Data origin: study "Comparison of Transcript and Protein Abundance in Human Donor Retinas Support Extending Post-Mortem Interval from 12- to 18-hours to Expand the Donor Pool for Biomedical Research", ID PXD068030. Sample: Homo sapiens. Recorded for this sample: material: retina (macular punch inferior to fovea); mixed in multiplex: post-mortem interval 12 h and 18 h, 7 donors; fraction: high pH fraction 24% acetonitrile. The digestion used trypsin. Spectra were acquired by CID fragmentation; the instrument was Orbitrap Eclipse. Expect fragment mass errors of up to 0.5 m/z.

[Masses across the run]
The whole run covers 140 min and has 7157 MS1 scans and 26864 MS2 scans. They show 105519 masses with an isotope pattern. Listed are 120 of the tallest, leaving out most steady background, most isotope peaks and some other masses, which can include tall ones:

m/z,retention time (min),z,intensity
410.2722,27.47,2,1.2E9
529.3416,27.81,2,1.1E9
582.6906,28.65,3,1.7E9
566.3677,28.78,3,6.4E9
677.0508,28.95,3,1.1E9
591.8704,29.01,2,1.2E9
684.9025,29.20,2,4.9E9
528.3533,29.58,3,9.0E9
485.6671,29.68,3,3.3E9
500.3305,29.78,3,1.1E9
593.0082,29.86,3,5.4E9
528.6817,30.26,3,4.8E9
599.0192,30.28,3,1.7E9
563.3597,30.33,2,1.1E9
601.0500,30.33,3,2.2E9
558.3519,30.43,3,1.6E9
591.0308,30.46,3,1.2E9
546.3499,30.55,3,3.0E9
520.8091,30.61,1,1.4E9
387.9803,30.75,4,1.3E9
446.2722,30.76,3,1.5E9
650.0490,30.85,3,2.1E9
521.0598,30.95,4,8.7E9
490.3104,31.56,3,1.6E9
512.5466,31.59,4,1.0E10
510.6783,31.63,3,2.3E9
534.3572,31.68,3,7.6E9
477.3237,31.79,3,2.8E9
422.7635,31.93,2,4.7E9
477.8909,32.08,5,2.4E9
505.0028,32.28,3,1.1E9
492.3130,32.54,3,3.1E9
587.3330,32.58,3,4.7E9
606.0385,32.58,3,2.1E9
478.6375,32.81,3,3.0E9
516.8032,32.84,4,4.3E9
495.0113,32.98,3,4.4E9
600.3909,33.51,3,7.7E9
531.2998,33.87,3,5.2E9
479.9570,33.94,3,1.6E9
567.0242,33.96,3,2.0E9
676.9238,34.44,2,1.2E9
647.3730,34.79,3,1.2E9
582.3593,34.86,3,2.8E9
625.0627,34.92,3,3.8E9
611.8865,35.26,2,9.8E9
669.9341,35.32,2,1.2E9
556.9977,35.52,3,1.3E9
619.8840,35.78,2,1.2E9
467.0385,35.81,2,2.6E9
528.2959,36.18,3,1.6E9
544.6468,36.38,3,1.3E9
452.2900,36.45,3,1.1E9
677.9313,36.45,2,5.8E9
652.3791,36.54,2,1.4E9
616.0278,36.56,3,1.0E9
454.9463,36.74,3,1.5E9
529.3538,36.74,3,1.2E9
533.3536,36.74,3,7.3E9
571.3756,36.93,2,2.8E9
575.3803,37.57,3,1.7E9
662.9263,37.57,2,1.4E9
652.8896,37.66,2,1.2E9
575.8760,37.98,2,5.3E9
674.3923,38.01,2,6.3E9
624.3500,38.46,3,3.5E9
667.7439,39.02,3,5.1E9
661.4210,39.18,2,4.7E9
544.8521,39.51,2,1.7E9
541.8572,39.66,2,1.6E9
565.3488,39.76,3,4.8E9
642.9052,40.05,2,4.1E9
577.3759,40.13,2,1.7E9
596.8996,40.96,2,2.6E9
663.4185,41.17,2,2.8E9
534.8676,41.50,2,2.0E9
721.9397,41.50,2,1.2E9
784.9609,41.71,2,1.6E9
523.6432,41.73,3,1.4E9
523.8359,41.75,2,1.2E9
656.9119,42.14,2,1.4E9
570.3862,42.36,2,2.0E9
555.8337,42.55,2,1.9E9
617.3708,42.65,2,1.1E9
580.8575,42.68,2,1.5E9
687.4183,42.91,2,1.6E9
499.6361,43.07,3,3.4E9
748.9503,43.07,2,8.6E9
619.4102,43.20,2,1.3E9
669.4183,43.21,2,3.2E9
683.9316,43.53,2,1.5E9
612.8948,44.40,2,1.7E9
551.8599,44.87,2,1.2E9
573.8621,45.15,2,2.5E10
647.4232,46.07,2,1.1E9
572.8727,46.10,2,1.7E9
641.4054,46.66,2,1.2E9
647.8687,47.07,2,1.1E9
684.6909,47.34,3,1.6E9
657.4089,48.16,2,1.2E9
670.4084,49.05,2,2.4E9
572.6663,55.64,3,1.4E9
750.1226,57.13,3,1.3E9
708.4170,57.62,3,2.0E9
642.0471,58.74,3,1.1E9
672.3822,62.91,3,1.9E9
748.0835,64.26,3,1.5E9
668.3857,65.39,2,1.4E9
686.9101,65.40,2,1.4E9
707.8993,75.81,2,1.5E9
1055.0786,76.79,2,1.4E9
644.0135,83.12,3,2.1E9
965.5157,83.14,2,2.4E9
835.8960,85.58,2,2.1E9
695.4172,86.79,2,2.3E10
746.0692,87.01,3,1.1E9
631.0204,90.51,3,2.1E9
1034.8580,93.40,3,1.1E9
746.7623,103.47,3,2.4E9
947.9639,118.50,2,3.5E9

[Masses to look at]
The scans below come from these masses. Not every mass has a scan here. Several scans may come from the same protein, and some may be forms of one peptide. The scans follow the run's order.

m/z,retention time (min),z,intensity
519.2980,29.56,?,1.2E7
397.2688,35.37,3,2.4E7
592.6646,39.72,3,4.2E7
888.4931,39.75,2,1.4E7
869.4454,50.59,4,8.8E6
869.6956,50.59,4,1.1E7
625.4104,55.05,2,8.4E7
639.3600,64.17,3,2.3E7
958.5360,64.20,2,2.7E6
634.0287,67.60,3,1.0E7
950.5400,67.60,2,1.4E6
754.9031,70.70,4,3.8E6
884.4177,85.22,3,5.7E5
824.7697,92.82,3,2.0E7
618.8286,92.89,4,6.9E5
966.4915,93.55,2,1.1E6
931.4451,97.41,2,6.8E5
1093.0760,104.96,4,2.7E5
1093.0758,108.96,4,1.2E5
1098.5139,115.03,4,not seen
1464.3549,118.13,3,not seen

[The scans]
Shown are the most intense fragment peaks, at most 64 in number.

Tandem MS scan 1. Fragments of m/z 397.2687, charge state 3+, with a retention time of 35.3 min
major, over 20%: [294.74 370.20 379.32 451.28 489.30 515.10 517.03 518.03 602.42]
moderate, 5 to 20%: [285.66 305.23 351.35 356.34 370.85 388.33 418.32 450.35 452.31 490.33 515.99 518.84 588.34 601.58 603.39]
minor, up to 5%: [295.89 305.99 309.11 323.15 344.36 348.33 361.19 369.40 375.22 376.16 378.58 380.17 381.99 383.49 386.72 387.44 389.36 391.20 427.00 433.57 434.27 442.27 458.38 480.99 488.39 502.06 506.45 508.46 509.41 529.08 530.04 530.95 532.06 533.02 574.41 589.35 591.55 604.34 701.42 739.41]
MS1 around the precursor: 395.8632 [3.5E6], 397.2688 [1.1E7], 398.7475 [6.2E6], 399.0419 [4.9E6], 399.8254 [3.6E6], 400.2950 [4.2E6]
Proposed peptides:
1. [TMTpro]-LAVLLIMI | 90%
Protein: Adenylate cyclase type 8 (ADCY8, P40145)
Marked peaks:
b3 2+: 294.74
y5: 602.42
y4 or b2: 489.30
b3: 588.34
y5 isotope: 603.39
b1: 418.32
y3: 376.16
b3 isotope: 589.35

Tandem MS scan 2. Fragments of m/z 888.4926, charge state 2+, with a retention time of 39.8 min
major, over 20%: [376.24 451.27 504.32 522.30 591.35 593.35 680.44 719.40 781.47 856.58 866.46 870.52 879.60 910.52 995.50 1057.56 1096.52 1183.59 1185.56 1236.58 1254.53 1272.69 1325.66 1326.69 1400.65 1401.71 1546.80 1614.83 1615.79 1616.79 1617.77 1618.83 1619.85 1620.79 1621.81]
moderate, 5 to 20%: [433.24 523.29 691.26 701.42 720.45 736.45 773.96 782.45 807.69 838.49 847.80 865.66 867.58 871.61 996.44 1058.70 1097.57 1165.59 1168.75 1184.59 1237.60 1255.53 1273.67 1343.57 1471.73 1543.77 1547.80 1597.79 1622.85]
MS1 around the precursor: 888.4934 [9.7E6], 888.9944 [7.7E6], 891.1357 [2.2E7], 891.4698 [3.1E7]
Proposed peptides:
1. [TMTpro]-AGASQFETSAAK[TMTpro] | 99%
Protein: Vesicle-associated membrane protein 2 (VAMP2, P63027) (or a close relative)
Marked peaks:
y5: 781.47
b11: 1325.66
b7: 995.50
y1: 451.27
y11: 1400.65
b6: 866.46
y7: 1057.56
y9: 1272.69
y2: 522.30
y4: 680.44
b10: 1254.53
b5: 719.40
y6: 910.52
b8: 1096.52
precursor-H2O 2+: 879.60
b3: 504.32
y3: 593.35
b9: 1183.59
b10-H2O: 1236.58
b11 isotope: 1326.69
b1: 376.24
y11 isotope: 1401.71
b4: 591.35
y8: 1185.56
y9 isotope: 1273.67
b2: 433.24
y5 isotope: 782.45
b7 isotope: 996.44
b10 isotope: 1255.53
y7 isotope: 1058.70
b5-H2O: 701.42
y10: 1343.57
b9-H2O: 1165.59
b8 isotope: 1097.57
b6 isotope: 867.58
b5 isotope: 720.45
b9 isotope: 1184.59
a6: 838.49
y2 isotope: 523.29

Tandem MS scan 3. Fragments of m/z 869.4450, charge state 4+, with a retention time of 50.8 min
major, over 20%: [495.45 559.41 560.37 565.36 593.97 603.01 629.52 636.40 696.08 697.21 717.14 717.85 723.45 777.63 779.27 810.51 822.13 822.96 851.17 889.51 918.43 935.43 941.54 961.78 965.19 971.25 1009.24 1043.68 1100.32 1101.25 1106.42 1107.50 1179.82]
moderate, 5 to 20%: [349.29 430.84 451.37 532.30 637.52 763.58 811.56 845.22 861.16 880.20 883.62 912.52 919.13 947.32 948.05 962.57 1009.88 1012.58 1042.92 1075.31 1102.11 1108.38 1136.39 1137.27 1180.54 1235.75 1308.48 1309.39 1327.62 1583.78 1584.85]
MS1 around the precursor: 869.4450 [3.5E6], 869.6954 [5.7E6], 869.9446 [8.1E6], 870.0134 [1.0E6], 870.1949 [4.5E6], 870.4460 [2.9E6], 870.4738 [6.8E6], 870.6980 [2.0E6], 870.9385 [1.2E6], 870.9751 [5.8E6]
Proposed peptides:
1. [TMTpro]-AIAHYEQSADYYK[TMTpro]GEESNSSANK[TMTpro] | 99%
Protein: Alpha-soluble NSF attachment protein (NAPA, P54920) (or a close relative)
Marked peaks:
b10 2+ or y13 3+: 696.08
b13 3+: 717.14
b19 3+: 918.43
b16 3+: 822.13
b11 2+: 777.63
b15 3+: 779.27
y2: 565.36
y12 2+: 961.78
y4: 723.45
b7 2+: 559.41
y5: 810.51
b6 2+: 495.45
y3: 636.40
b8 2+: 603.01
y16 2+: 1179.82
b17 3+: 851.17
y1: 451.37
b20 3+: 947.32
b4 2+: 349.29
y15 2+: 1136.39
y18 2+: 1308.48
b13 2+: 1075.31
b5 2+: 430.84
y5 isotope: 811.56
a3: 532.30
y11 2+: 880.20
y3 isotope: 637.52
y13 2+: 1042.92

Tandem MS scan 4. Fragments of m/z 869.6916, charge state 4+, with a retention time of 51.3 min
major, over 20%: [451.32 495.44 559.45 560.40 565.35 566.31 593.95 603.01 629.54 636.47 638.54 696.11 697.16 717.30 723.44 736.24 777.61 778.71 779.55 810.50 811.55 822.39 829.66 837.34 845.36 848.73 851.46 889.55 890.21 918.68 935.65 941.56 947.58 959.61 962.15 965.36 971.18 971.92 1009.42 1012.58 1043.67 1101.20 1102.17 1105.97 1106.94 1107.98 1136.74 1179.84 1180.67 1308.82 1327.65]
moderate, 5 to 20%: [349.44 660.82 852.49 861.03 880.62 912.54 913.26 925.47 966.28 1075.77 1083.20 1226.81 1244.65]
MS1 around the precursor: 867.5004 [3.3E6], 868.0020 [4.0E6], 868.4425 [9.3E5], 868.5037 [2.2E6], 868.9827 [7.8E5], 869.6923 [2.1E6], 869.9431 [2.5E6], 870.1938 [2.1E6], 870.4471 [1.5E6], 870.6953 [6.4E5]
Relative to scan 3, this peptide measures about 0.99 Da heavier. The peaks in common include that scan's y2, y3, y4, y5, y11 2+, y12 2+, y15 2+ and y18 2+.
Proposed peptides:
1. [TMTpro]-AIAHYEQSADYYK[TMTpro]GEESN[Deamidated]SSANK[TMTpro] | 95%
Protein: Alpha-soluble NSF attachment protein (NAPA, P54920) (or a close relative)
Marked peaks:
b13 3+: 717.30
b10 2+ or y13 3+: 696.11
b16 3+: 822.39
b19 3+: 918.68
y13 2+: 1043.67
b22 3+: 1009.42
y12 2+: 962.15
b7 2+: 559.45
b18 3+: 889.55
y14 2+: 1101.20
b11 2+: 777.61
y2: 565.35
b6 2+: 495.44
b20 3+: 947.58
y4: 723.44
y5: 810.50
y3: 636.47
b17 3+: 851.46
y1: 451.32
b8 2+: 603.01
y15 2+: 1136.74
y7: 1012.58
y10: 1327.65
y18 2+: 1308.82
b14 3+: 736.24
b9 2+: 638.54
y5 isotope: 811.55
b4 2+: 349.44
y6: 925.47
y11 2+: 880.62

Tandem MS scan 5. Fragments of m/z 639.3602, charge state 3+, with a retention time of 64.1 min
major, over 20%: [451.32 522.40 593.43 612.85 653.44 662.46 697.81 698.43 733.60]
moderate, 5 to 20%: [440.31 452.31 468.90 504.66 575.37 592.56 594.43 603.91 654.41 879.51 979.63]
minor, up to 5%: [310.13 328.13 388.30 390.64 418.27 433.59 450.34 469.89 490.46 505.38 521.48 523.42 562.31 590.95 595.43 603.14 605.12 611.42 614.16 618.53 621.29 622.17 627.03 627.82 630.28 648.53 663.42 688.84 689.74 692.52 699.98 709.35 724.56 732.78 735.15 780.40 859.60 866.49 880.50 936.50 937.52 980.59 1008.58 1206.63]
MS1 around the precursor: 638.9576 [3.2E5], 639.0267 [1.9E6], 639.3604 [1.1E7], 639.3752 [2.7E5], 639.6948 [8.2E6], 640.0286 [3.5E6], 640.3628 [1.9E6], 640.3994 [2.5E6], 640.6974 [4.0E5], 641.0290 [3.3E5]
Proposed peptides:
1. [TMTpro]-SLGM[Oxidation]AVEDTVAAK[TMTpro] | 99%
Protein: Ketimine reductase mu-crystallin (CRYM, Q14894)
Marked peaks:
b10-H2O 2+: 653.44
b12 2+: 733.60
b11 2+: 697.81
y3: 593.43
y1: 451.32
b10 2+: 662.46
y2: 522.40
b9 2+: 612.85
b9-H2O 2+: 603.91
y3 isotope: 594.43
b6: 879.51
b6 2+: 440.31
y3-H2O: 575.37
y1 isotope: 452.31
y2 isotope: 523.42
b11-H2O 2+: 688.84
b5: 780.40
y4: 692.52
b6 isotope: 880.50
b7: 1008.58

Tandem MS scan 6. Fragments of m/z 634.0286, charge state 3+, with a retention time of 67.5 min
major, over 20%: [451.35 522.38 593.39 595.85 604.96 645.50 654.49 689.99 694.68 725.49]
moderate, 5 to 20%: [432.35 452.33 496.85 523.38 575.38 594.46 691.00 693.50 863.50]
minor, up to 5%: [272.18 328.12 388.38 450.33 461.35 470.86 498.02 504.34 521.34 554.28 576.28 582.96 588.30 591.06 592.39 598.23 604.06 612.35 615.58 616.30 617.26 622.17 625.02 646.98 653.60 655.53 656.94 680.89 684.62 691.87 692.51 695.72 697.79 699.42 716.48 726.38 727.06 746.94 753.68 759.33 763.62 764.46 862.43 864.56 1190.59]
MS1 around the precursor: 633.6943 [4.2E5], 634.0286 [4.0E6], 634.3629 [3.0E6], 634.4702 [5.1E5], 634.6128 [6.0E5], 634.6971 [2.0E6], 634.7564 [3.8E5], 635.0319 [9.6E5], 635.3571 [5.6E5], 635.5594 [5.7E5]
Relative to scan 5, the neutral mass is about 15.99 Da lighter. The peaks in common include that scan's y1, y2, y3 and y4. Shifted by that mass, divided by the ion's charge: scan 5's b5 to 764.46, b6 to 863.50, b6 2+ to 432.35, b10 2+ to 654.49, b11 2+ to 689.99.
Proposed peptides:
1. [TMTpro]-SLGMAVEDTVAAK[TMTpro] | 99%
Protein: Ketimine reductase mu-crystallin (CRYM, Q14894)
Marked peaks:
b11 2+: 689.99
b12 2+: 725.49
b10-H2O 2+: 645.50
y3: 593.39
y1: 451.35
y2: 522.38
b10 2+: 654.49
b6: 863.50
y3 isotope: 594.46
y3-H2O: 575.38
b7 2+: 496.85
b6 2+: 432.35
y1 isotope: 452.33
y2 isotope: 523.38
b4: 693.50
b5: 764.46
b11-H2O 2+: 680.89
y4: 692.51
b6 isotope: 864.56
y2-H2O: 504.34
b8 2+: 554.28
y3-H2O isotope: 576.28

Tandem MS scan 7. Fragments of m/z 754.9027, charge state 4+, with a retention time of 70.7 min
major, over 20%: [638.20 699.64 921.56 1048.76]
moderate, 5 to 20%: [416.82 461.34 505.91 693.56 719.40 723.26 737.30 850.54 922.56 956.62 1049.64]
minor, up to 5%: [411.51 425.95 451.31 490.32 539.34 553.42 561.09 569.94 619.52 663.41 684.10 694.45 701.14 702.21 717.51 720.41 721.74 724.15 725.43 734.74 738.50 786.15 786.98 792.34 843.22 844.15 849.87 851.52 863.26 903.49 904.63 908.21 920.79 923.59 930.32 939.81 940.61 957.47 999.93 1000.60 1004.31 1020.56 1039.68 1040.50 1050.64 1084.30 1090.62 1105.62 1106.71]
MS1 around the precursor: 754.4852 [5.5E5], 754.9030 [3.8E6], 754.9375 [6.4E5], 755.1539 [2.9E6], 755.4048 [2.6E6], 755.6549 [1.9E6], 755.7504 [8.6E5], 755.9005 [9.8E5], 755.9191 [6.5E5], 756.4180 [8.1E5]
Proposed peptides:
1. [TMTpro]-YAPTIAPSPEDGFEVQPLHPDK[TMTpro] | 99%
Protein: Sodium- and chloride-dependent glycine transporter 1 (SLC6A9, P48067)
Marked peaks:
y16 3+: 699.64
y16 2+: 1048.76
b6: 921.56
y14 3+: 638.20
y16-H2O 3+: 693.56
y17 3+: 723.26
b6 isotope: 922.56
y14 2+: 956.62
b6 2+: 461.34
b4: 737.30
b5: 850.54
b4-H2O: 719.40
y11 2+: 786.15
b2: 539.34
y7 2+: 569.94
b8: 1105.62
b5 isotope: 851.52
b4 isotope: 738.50
b4-H2O isotope: 720.41
b6-H2O: 903.49
b8 isotope: 1106.71
y17 2+: 1084.30
b6-H2O isotope: 904.63

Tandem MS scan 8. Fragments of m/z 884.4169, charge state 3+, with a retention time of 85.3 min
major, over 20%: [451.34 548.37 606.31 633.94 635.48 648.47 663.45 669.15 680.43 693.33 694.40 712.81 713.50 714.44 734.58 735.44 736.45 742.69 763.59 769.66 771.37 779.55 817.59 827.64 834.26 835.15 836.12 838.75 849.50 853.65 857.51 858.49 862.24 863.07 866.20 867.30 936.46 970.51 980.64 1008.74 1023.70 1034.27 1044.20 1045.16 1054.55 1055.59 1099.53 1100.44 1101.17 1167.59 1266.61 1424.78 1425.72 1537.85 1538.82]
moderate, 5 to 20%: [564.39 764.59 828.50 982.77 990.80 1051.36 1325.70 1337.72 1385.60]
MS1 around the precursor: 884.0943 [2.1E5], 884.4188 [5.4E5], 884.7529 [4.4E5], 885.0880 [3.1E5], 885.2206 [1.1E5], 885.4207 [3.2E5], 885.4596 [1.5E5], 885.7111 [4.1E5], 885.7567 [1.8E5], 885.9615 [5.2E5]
Proposed peptides:
1. [TMTpro]-LTESPC[Trioxidation]ALVASQYGWSGNMER | 90%
Protein: Endoplasmin (HSP90B1, P14625)
Marked peaks:
y6: 693.33
y5: 606.31
y8: 936.46
b4: 735.44
b11: 1424.78
b13 2+: 858.49
b9: 1266.61
b11 2+: 712.81
b7: 1054.55
b11 isotope: 1425.72
y9: 1099.53
b10 2+: 669.15
b13-H2O 2+: 849.50
b8: 1167.59
b3: 648.47
y13 2+: 742.69
y6 isotope: 694.40
b7 isotope: 1055.59
b4 isotope: 736.45
b16 2+: 1023.70
b10: 1337.72
y12: 1385.60

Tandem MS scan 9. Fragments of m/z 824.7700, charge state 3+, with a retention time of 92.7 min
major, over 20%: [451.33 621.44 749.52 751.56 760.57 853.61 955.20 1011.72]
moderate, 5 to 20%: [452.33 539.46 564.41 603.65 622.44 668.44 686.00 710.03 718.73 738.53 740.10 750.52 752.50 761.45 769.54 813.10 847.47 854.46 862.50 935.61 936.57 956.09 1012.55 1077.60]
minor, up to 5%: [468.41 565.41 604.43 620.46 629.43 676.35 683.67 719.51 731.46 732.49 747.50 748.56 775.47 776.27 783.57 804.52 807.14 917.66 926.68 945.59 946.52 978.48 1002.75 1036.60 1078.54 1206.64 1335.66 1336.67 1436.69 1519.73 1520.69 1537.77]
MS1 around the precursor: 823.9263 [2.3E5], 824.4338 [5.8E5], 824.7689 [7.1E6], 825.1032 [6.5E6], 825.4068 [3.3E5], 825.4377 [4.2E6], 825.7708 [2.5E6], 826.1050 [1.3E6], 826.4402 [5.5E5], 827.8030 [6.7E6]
Proposed peptides:
1. [TMTpro]-NDALEMVEETTWQGLK[TMTpro] | 99%
Protein: Very long-chain specific acyl-CoA dehydrogenase, mitochondrial (ACADVL, P49748)
Marked peaks:
b12-H2O 2+: 853.61
b14 2+: 955.20
b11-H2O 2+: 760.57
y3: 621.44
y1: 451.33
b15 2+: 1011.72
y4: 749.52
y2: 564.41
y5: 935.61
y3 isotope: 622.44
b7: 1077.60
y4 isotope: 750.52
b10-H2O 2+: 710.03
b10 2+: 718.73
b9 2+: 668.44
y1 isotope: 452.33
b12 2+: 862.50
b11 2+: 769.54
b5: 847.47
y5 isotope: 936.57
y4-NH3: 732.49
y6: 1036.60
b10: 1436.69
b7 isotope: 1078.54
b9: 1335.66
b6: 978.48
b11: 1537.77
b8: 1206.64
b11-H2O: 1519.73
y5 2+: 468.41
b9 isotope: 1336.67
y2 isotope: 565.41

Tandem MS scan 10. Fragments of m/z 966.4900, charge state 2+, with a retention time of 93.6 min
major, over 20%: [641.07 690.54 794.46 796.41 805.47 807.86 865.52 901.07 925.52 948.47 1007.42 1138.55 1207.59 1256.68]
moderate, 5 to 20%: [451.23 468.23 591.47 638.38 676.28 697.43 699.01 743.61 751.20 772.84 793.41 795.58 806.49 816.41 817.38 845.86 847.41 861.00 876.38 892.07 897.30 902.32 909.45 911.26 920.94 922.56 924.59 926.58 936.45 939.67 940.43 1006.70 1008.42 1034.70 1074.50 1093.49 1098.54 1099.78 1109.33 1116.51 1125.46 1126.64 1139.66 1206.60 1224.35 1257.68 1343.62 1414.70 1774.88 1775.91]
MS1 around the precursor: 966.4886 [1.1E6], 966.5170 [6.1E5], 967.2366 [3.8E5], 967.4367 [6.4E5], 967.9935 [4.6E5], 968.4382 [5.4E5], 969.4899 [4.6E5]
Proposed peptides:
1. [TMTpro]-GYLGVMPAYSAAEDAL | 90%
Protein: Ketimine reductase mu-crystallin (CRYM, Q14894)
Marked peaks:
b6: 925.52
y10: 1007.42
b5: 794.46
y11: 1138.55
b9: 1256.68
b6 isotope: 926.58
y10 isotope: 1008.42
b5 isotope: 795.58
b9 isotope: 1257.68
b10: 1343.62
y11 isotope: 1139.66
y7: 676.28
b8: 1093.49
b11: 1414.70
b3: 638.38

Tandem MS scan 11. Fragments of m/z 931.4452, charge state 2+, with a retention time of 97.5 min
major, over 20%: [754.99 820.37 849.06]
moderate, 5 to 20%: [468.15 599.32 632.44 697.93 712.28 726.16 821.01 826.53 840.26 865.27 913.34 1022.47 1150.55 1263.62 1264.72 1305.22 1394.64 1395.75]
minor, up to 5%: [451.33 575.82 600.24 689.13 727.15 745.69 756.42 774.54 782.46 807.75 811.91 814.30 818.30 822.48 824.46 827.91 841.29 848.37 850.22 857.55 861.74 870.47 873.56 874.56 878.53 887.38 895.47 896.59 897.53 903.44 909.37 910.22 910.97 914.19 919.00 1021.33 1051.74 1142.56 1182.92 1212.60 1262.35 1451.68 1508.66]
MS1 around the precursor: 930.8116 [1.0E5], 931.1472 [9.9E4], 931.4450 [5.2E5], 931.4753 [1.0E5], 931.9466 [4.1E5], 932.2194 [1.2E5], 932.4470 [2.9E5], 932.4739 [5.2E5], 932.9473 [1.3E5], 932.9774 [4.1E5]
Proposed peptides:
1. [TMTpro]-VTDEC[Carbamidomethyl]IQIMGGMGF | 99%
Protein: Very long-chain specific acyl-CoA dehydrogenase, mitochondrial (ACADVL, P49748)
Marked peaks:
b9: 1394.64
b8: 1263.62
b6: 1022.47
y8: 840.26
y6: 599.32
b7: 1150.55
b8 isotope: 1264.72
b9 isotope: 1395.75
y7: 712.28
y5: 468.15
b5: 909.37
y8 isotope: 841.29
y6 isotope: 600.24
b10: 1451.68
b5 isotope: 910.22
b11: 1508.66

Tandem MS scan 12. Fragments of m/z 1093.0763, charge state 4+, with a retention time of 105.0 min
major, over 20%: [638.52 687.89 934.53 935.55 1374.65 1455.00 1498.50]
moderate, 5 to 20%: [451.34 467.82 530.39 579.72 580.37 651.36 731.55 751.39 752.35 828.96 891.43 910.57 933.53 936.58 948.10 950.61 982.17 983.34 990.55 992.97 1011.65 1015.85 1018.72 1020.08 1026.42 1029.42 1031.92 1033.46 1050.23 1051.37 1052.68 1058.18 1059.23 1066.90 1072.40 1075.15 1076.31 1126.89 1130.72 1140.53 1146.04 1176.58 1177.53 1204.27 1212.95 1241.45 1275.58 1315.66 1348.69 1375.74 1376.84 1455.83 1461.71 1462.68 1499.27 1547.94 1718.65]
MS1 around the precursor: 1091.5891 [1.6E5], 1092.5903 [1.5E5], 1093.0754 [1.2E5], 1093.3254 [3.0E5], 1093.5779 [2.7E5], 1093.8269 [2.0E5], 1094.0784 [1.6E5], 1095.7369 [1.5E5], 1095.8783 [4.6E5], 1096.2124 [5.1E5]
Proposed peptides:
1. [TMTpro]-EDDLNVSVVVSPNFDSVSQATDVEVGTDLVPSVTVK[TMTpro] | 90%
Protein: Protein PTHB1 (BBS9, Q3SYG4)
Marked peaks:
y6: 934.53
y6 isotope: 935.55
b10: 1374.65
y25 2+: 1455.00
y26 2+: 1498.50
b10 2+: 687.89
b9 2+: 638.52
b8: 1176.58
b10 isotope: 1375.74
b11 2+: 731.55
b6: 990.55
y6 2+: 467.82
b20 2+: 1204.27
y1: 451.34
b5: 891.43
b9 or y22 2+: 1275.58
y3: 651.36
b8 isotope: 1177.53
b11: 1461.71
y27 2+: 1547.94
b14 2+: 910.57
b11 isotope: 1462.68
y16 2+: 982.17

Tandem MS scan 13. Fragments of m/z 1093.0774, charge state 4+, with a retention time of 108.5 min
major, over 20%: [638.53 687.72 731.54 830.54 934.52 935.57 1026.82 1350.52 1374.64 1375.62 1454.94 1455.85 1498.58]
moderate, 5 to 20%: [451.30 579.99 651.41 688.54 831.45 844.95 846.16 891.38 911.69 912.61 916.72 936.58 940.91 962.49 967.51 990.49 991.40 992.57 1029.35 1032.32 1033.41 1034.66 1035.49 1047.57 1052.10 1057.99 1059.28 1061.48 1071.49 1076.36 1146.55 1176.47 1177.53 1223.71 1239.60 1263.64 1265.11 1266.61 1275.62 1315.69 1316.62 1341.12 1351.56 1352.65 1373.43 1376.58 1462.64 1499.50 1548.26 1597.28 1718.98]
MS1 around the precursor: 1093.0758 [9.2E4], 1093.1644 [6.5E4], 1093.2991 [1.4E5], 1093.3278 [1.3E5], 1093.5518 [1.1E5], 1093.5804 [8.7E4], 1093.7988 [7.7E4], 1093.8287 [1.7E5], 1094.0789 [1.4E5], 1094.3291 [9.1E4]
The same precursor as scan 12, but 4 min later. The peaks in common include scan 12's b8, b10, y1, y3, y6, y25 2+, y26 2+ and y27 2+.
Proposed peptides:
1. [TMTpro]-EDDLNVSVVVSPNFDSVSQATDVEVGTDLVPSVTVK[TMTpro] | 90%
Protein: Protein PTHB1 (BBS9, Q3SYG4)
Marked peaks:
y6: 934.52
y6 isotope: 935.57
b10: 1374.64
b10 isotope: 1375.62
y25 2+: 1454.94
y26 2+: 1498.58
b8: 1176.47
y8: 1146.55
y1: 451.30
b8 isotope: 1177.53
b9 or y22 2+: 1275.62
b6: 990.49
y27 2+: 1548.26
y3: 651.41
b5: 891.38
y22-H2O 2+: 1266.61
y28 2+: 1597.28
a6: 962.49

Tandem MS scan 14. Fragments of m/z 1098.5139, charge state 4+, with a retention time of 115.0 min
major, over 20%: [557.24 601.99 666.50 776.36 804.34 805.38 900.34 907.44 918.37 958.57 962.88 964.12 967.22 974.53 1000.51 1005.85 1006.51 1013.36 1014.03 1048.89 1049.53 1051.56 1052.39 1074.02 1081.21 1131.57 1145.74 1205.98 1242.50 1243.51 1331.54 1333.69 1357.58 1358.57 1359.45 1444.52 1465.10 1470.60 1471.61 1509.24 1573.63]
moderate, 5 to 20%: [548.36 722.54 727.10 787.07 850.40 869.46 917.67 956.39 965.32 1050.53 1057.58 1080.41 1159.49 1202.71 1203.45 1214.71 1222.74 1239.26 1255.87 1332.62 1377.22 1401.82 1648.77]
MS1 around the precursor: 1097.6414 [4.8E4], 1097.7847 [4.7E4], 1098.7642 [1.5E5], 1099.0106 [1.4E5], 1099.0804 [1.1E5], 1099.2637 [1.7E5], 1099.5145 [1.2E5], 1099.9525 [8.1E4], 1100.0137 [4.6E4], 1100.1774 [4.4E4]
Proposed peptides:
1. [TMTpro]-SLGQNPTEAELQDM[Oxidation]INEVDADGN[Deamidated]GTIDFPEFLTMMAR | 55%
2. [TMTpro]-SLGQNPTEAELQDM[Oxidation]IN[Deamidated]EVDADGNGTIDFPEFLTMMAR | 10%
Localization is not certain.
Protein: Calmodulin-1 (CALM1, P0DP23), if the peptide is right
Marked peaks (best match):
y11: 1357.58
b18 2+: 1145.74
b8: 1131.57
y11 isotope: 1358.57
b5: 804.34
a7 or b15 2+: 974.53
b10: 1331.54
y10: 1242.50
y10 isotope: 1243.51
y19 2+: 1051.56
y12 isotope: 1471.61
y17 2+: 958.57
y26-H2O 2+: 1465.10
a5: 776.36
y12: 1470.60
b19 2+: 1203.45
y7: 869.46
b10 isotope: 1332.62
y22 2+: 1222.74
y9 2+: 548.36
b28 2+: 1648.77

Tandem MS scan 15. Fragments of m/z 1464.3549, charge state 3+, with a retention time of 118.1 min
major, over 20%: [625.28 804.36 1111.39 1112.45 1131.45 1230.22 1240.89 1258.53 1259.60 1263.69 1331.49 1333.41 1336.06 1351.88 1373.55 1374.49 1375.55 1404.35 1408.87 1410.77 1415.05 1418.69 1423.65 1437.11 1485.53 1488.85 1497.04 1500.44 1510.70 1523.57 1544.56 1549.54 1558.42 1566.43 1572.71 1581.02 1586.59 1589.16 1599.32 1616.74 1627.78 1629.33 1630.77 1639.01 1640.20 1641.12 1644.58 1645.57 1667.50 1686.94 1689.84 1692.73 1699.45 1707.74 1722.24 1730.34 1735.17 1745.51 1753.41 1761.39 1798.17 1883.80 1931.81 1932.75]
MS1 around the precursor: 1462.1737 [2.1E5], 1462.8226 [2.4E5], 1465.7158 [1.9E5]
Proposed peptides:
1. [TMTpro]-SLGQNPTEAELQDMINEVDADGNGTIDFPEFLTM[Oxidation]MAR at M+1 | 40%
2. [TMTpro]-SLGQNPTEAELQDMINEVDADGNGTIDFPEFLTMM[Oxidation]AR at M+1 | 40%
3. [TMTpro]-SLGQNPTEAELQDMINEVDADGN[Deamidated]GTIDFPEFLTM[Oxidation]MAR | 5%
Protein: Calmodulin-1 (CALM1, P0DP23)
Marked peaks (best match):
y9: 1111.39
y11: 1373.55
y31 2+: 1745.51
y10: 1258.53
b15: 1931.81
y9 isotope: 1112.45
y11 isotope: 1374.49
b12: 1572.71
b8: 1131.45
b15 isotope: 1932.75
b32 2+: 1883.80
y22 2+: 1230.22
b10: 1331.49
b30 2+: 1753.41
y10 isotope: 1259.60
y14: 1644.58
y24 2+: 1351.88
b27 2+: 1566.43
b5: 804.36
y5: 625.28
y14 isotope: 1645.57

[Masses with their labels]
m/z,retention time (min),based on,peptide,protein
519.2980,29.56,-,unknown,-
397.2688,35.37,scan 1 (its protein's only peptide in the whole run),[TMTpro]-LAVLLIMI,ADCY8 (rests on one peptide)
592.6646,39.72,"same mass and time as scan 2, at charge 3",[TMTpro]-AGASQFETSAAK[TMTpro],VAMP2 (or a close relative)
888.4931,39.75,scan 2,[TMTpro]-AGASQFETSAAK[TMTpro],VAMP2 (or a close relative)
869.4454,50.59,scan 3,[TMTpro]-AIAHYEQSADYYK[TMTpro]GEESNSSANK[TMTpro],NAPA (or a close relative)
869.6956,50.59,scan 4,[TMTpro]-AIAHYEQSADYYK[TMTpro]GEESN[Deamidated]SSANK[TMTpro],NAPA (or a close relative)
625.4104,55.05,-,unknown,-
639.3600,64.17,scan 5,[TMTpro]-SLGM[Oxidation]AVEDTVAAK[TMTpro],CRYM
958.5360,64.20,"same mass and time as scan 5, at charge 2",[TMTpro]-SLGM[Oxidation]AVEDTVAAK[TMTpro],CRYM
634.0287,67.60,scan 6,[TMTpro]-SLGMAVEDTVAAK[TMTpro],CRYM
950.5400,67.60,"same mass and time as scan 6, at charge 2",[TMTpro]-SLGMAVEDTVAAK[TMTpro],CRYM
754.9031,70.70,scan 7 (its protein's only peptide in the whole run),[TMTpro]-YAPTIAPSPEDGFEVQPLHPDK[TMTpro],SLC6A9 (rests on one peptide)
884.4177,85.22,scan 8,[TMTpro]-LTESPC[Trioxidation]ALVASQYGWSGNMER,HSP90B1
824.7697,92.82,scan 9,[TMTpro]-NDALEMVEETTWQGLK[TMTpro],ACADVL
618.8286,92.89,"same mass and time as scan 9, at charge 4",[TMTpro]-NDALEMVEETTWQGLK[TMTpro],ACADVL
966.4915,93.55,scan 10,[TMTpro]-GYLGVMPAYSAAEDAL,CRYM
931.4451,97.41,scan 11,[TMTpro]-VTDEC[Carbamidomethyl]IQIMGGMGF,ACADVL
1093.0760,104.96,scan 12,[TMTpro]-EDDLNVSVVVSPNFDSVSQATDVEVGTDLVPSVTVK[TMTpro],BBS9
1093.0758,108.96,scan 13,[TMTpro]-EDDLNVSVVVSPNFDSVSQATDVEVGTDLVPSVTVK[TMTpro],BBS9
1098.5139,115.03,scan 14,[TMTpro]-SLGQNPTEAELQDM[Oxidation]INEVDADGN[Deamidated]GTIDFPEFLTMMAR (uncertain),"CALM1, if the peptide is right"
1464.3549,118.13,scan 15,[TMTpro]-SLGQNPTEAELQDMINEVDADGNGTIDFPEFLTM[Oxidation]MAR at M+1 (modification uncertain),CALM1

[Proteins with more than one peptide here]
- Scans 5, 6 and 10: 2 peptides of Ketimine reductase mu-crystallin (CRYM, Q14894). These scans cover residues 57-72 and 292-304 of its 314 residues.
- Scans 9 and 11: 2 peptides of Very long-chain specific acyl-CoA dehydrogenase, mitochondrial (ACADVL, P49748). These scans cover residues 122-137 and 429-442 of its 655 residues.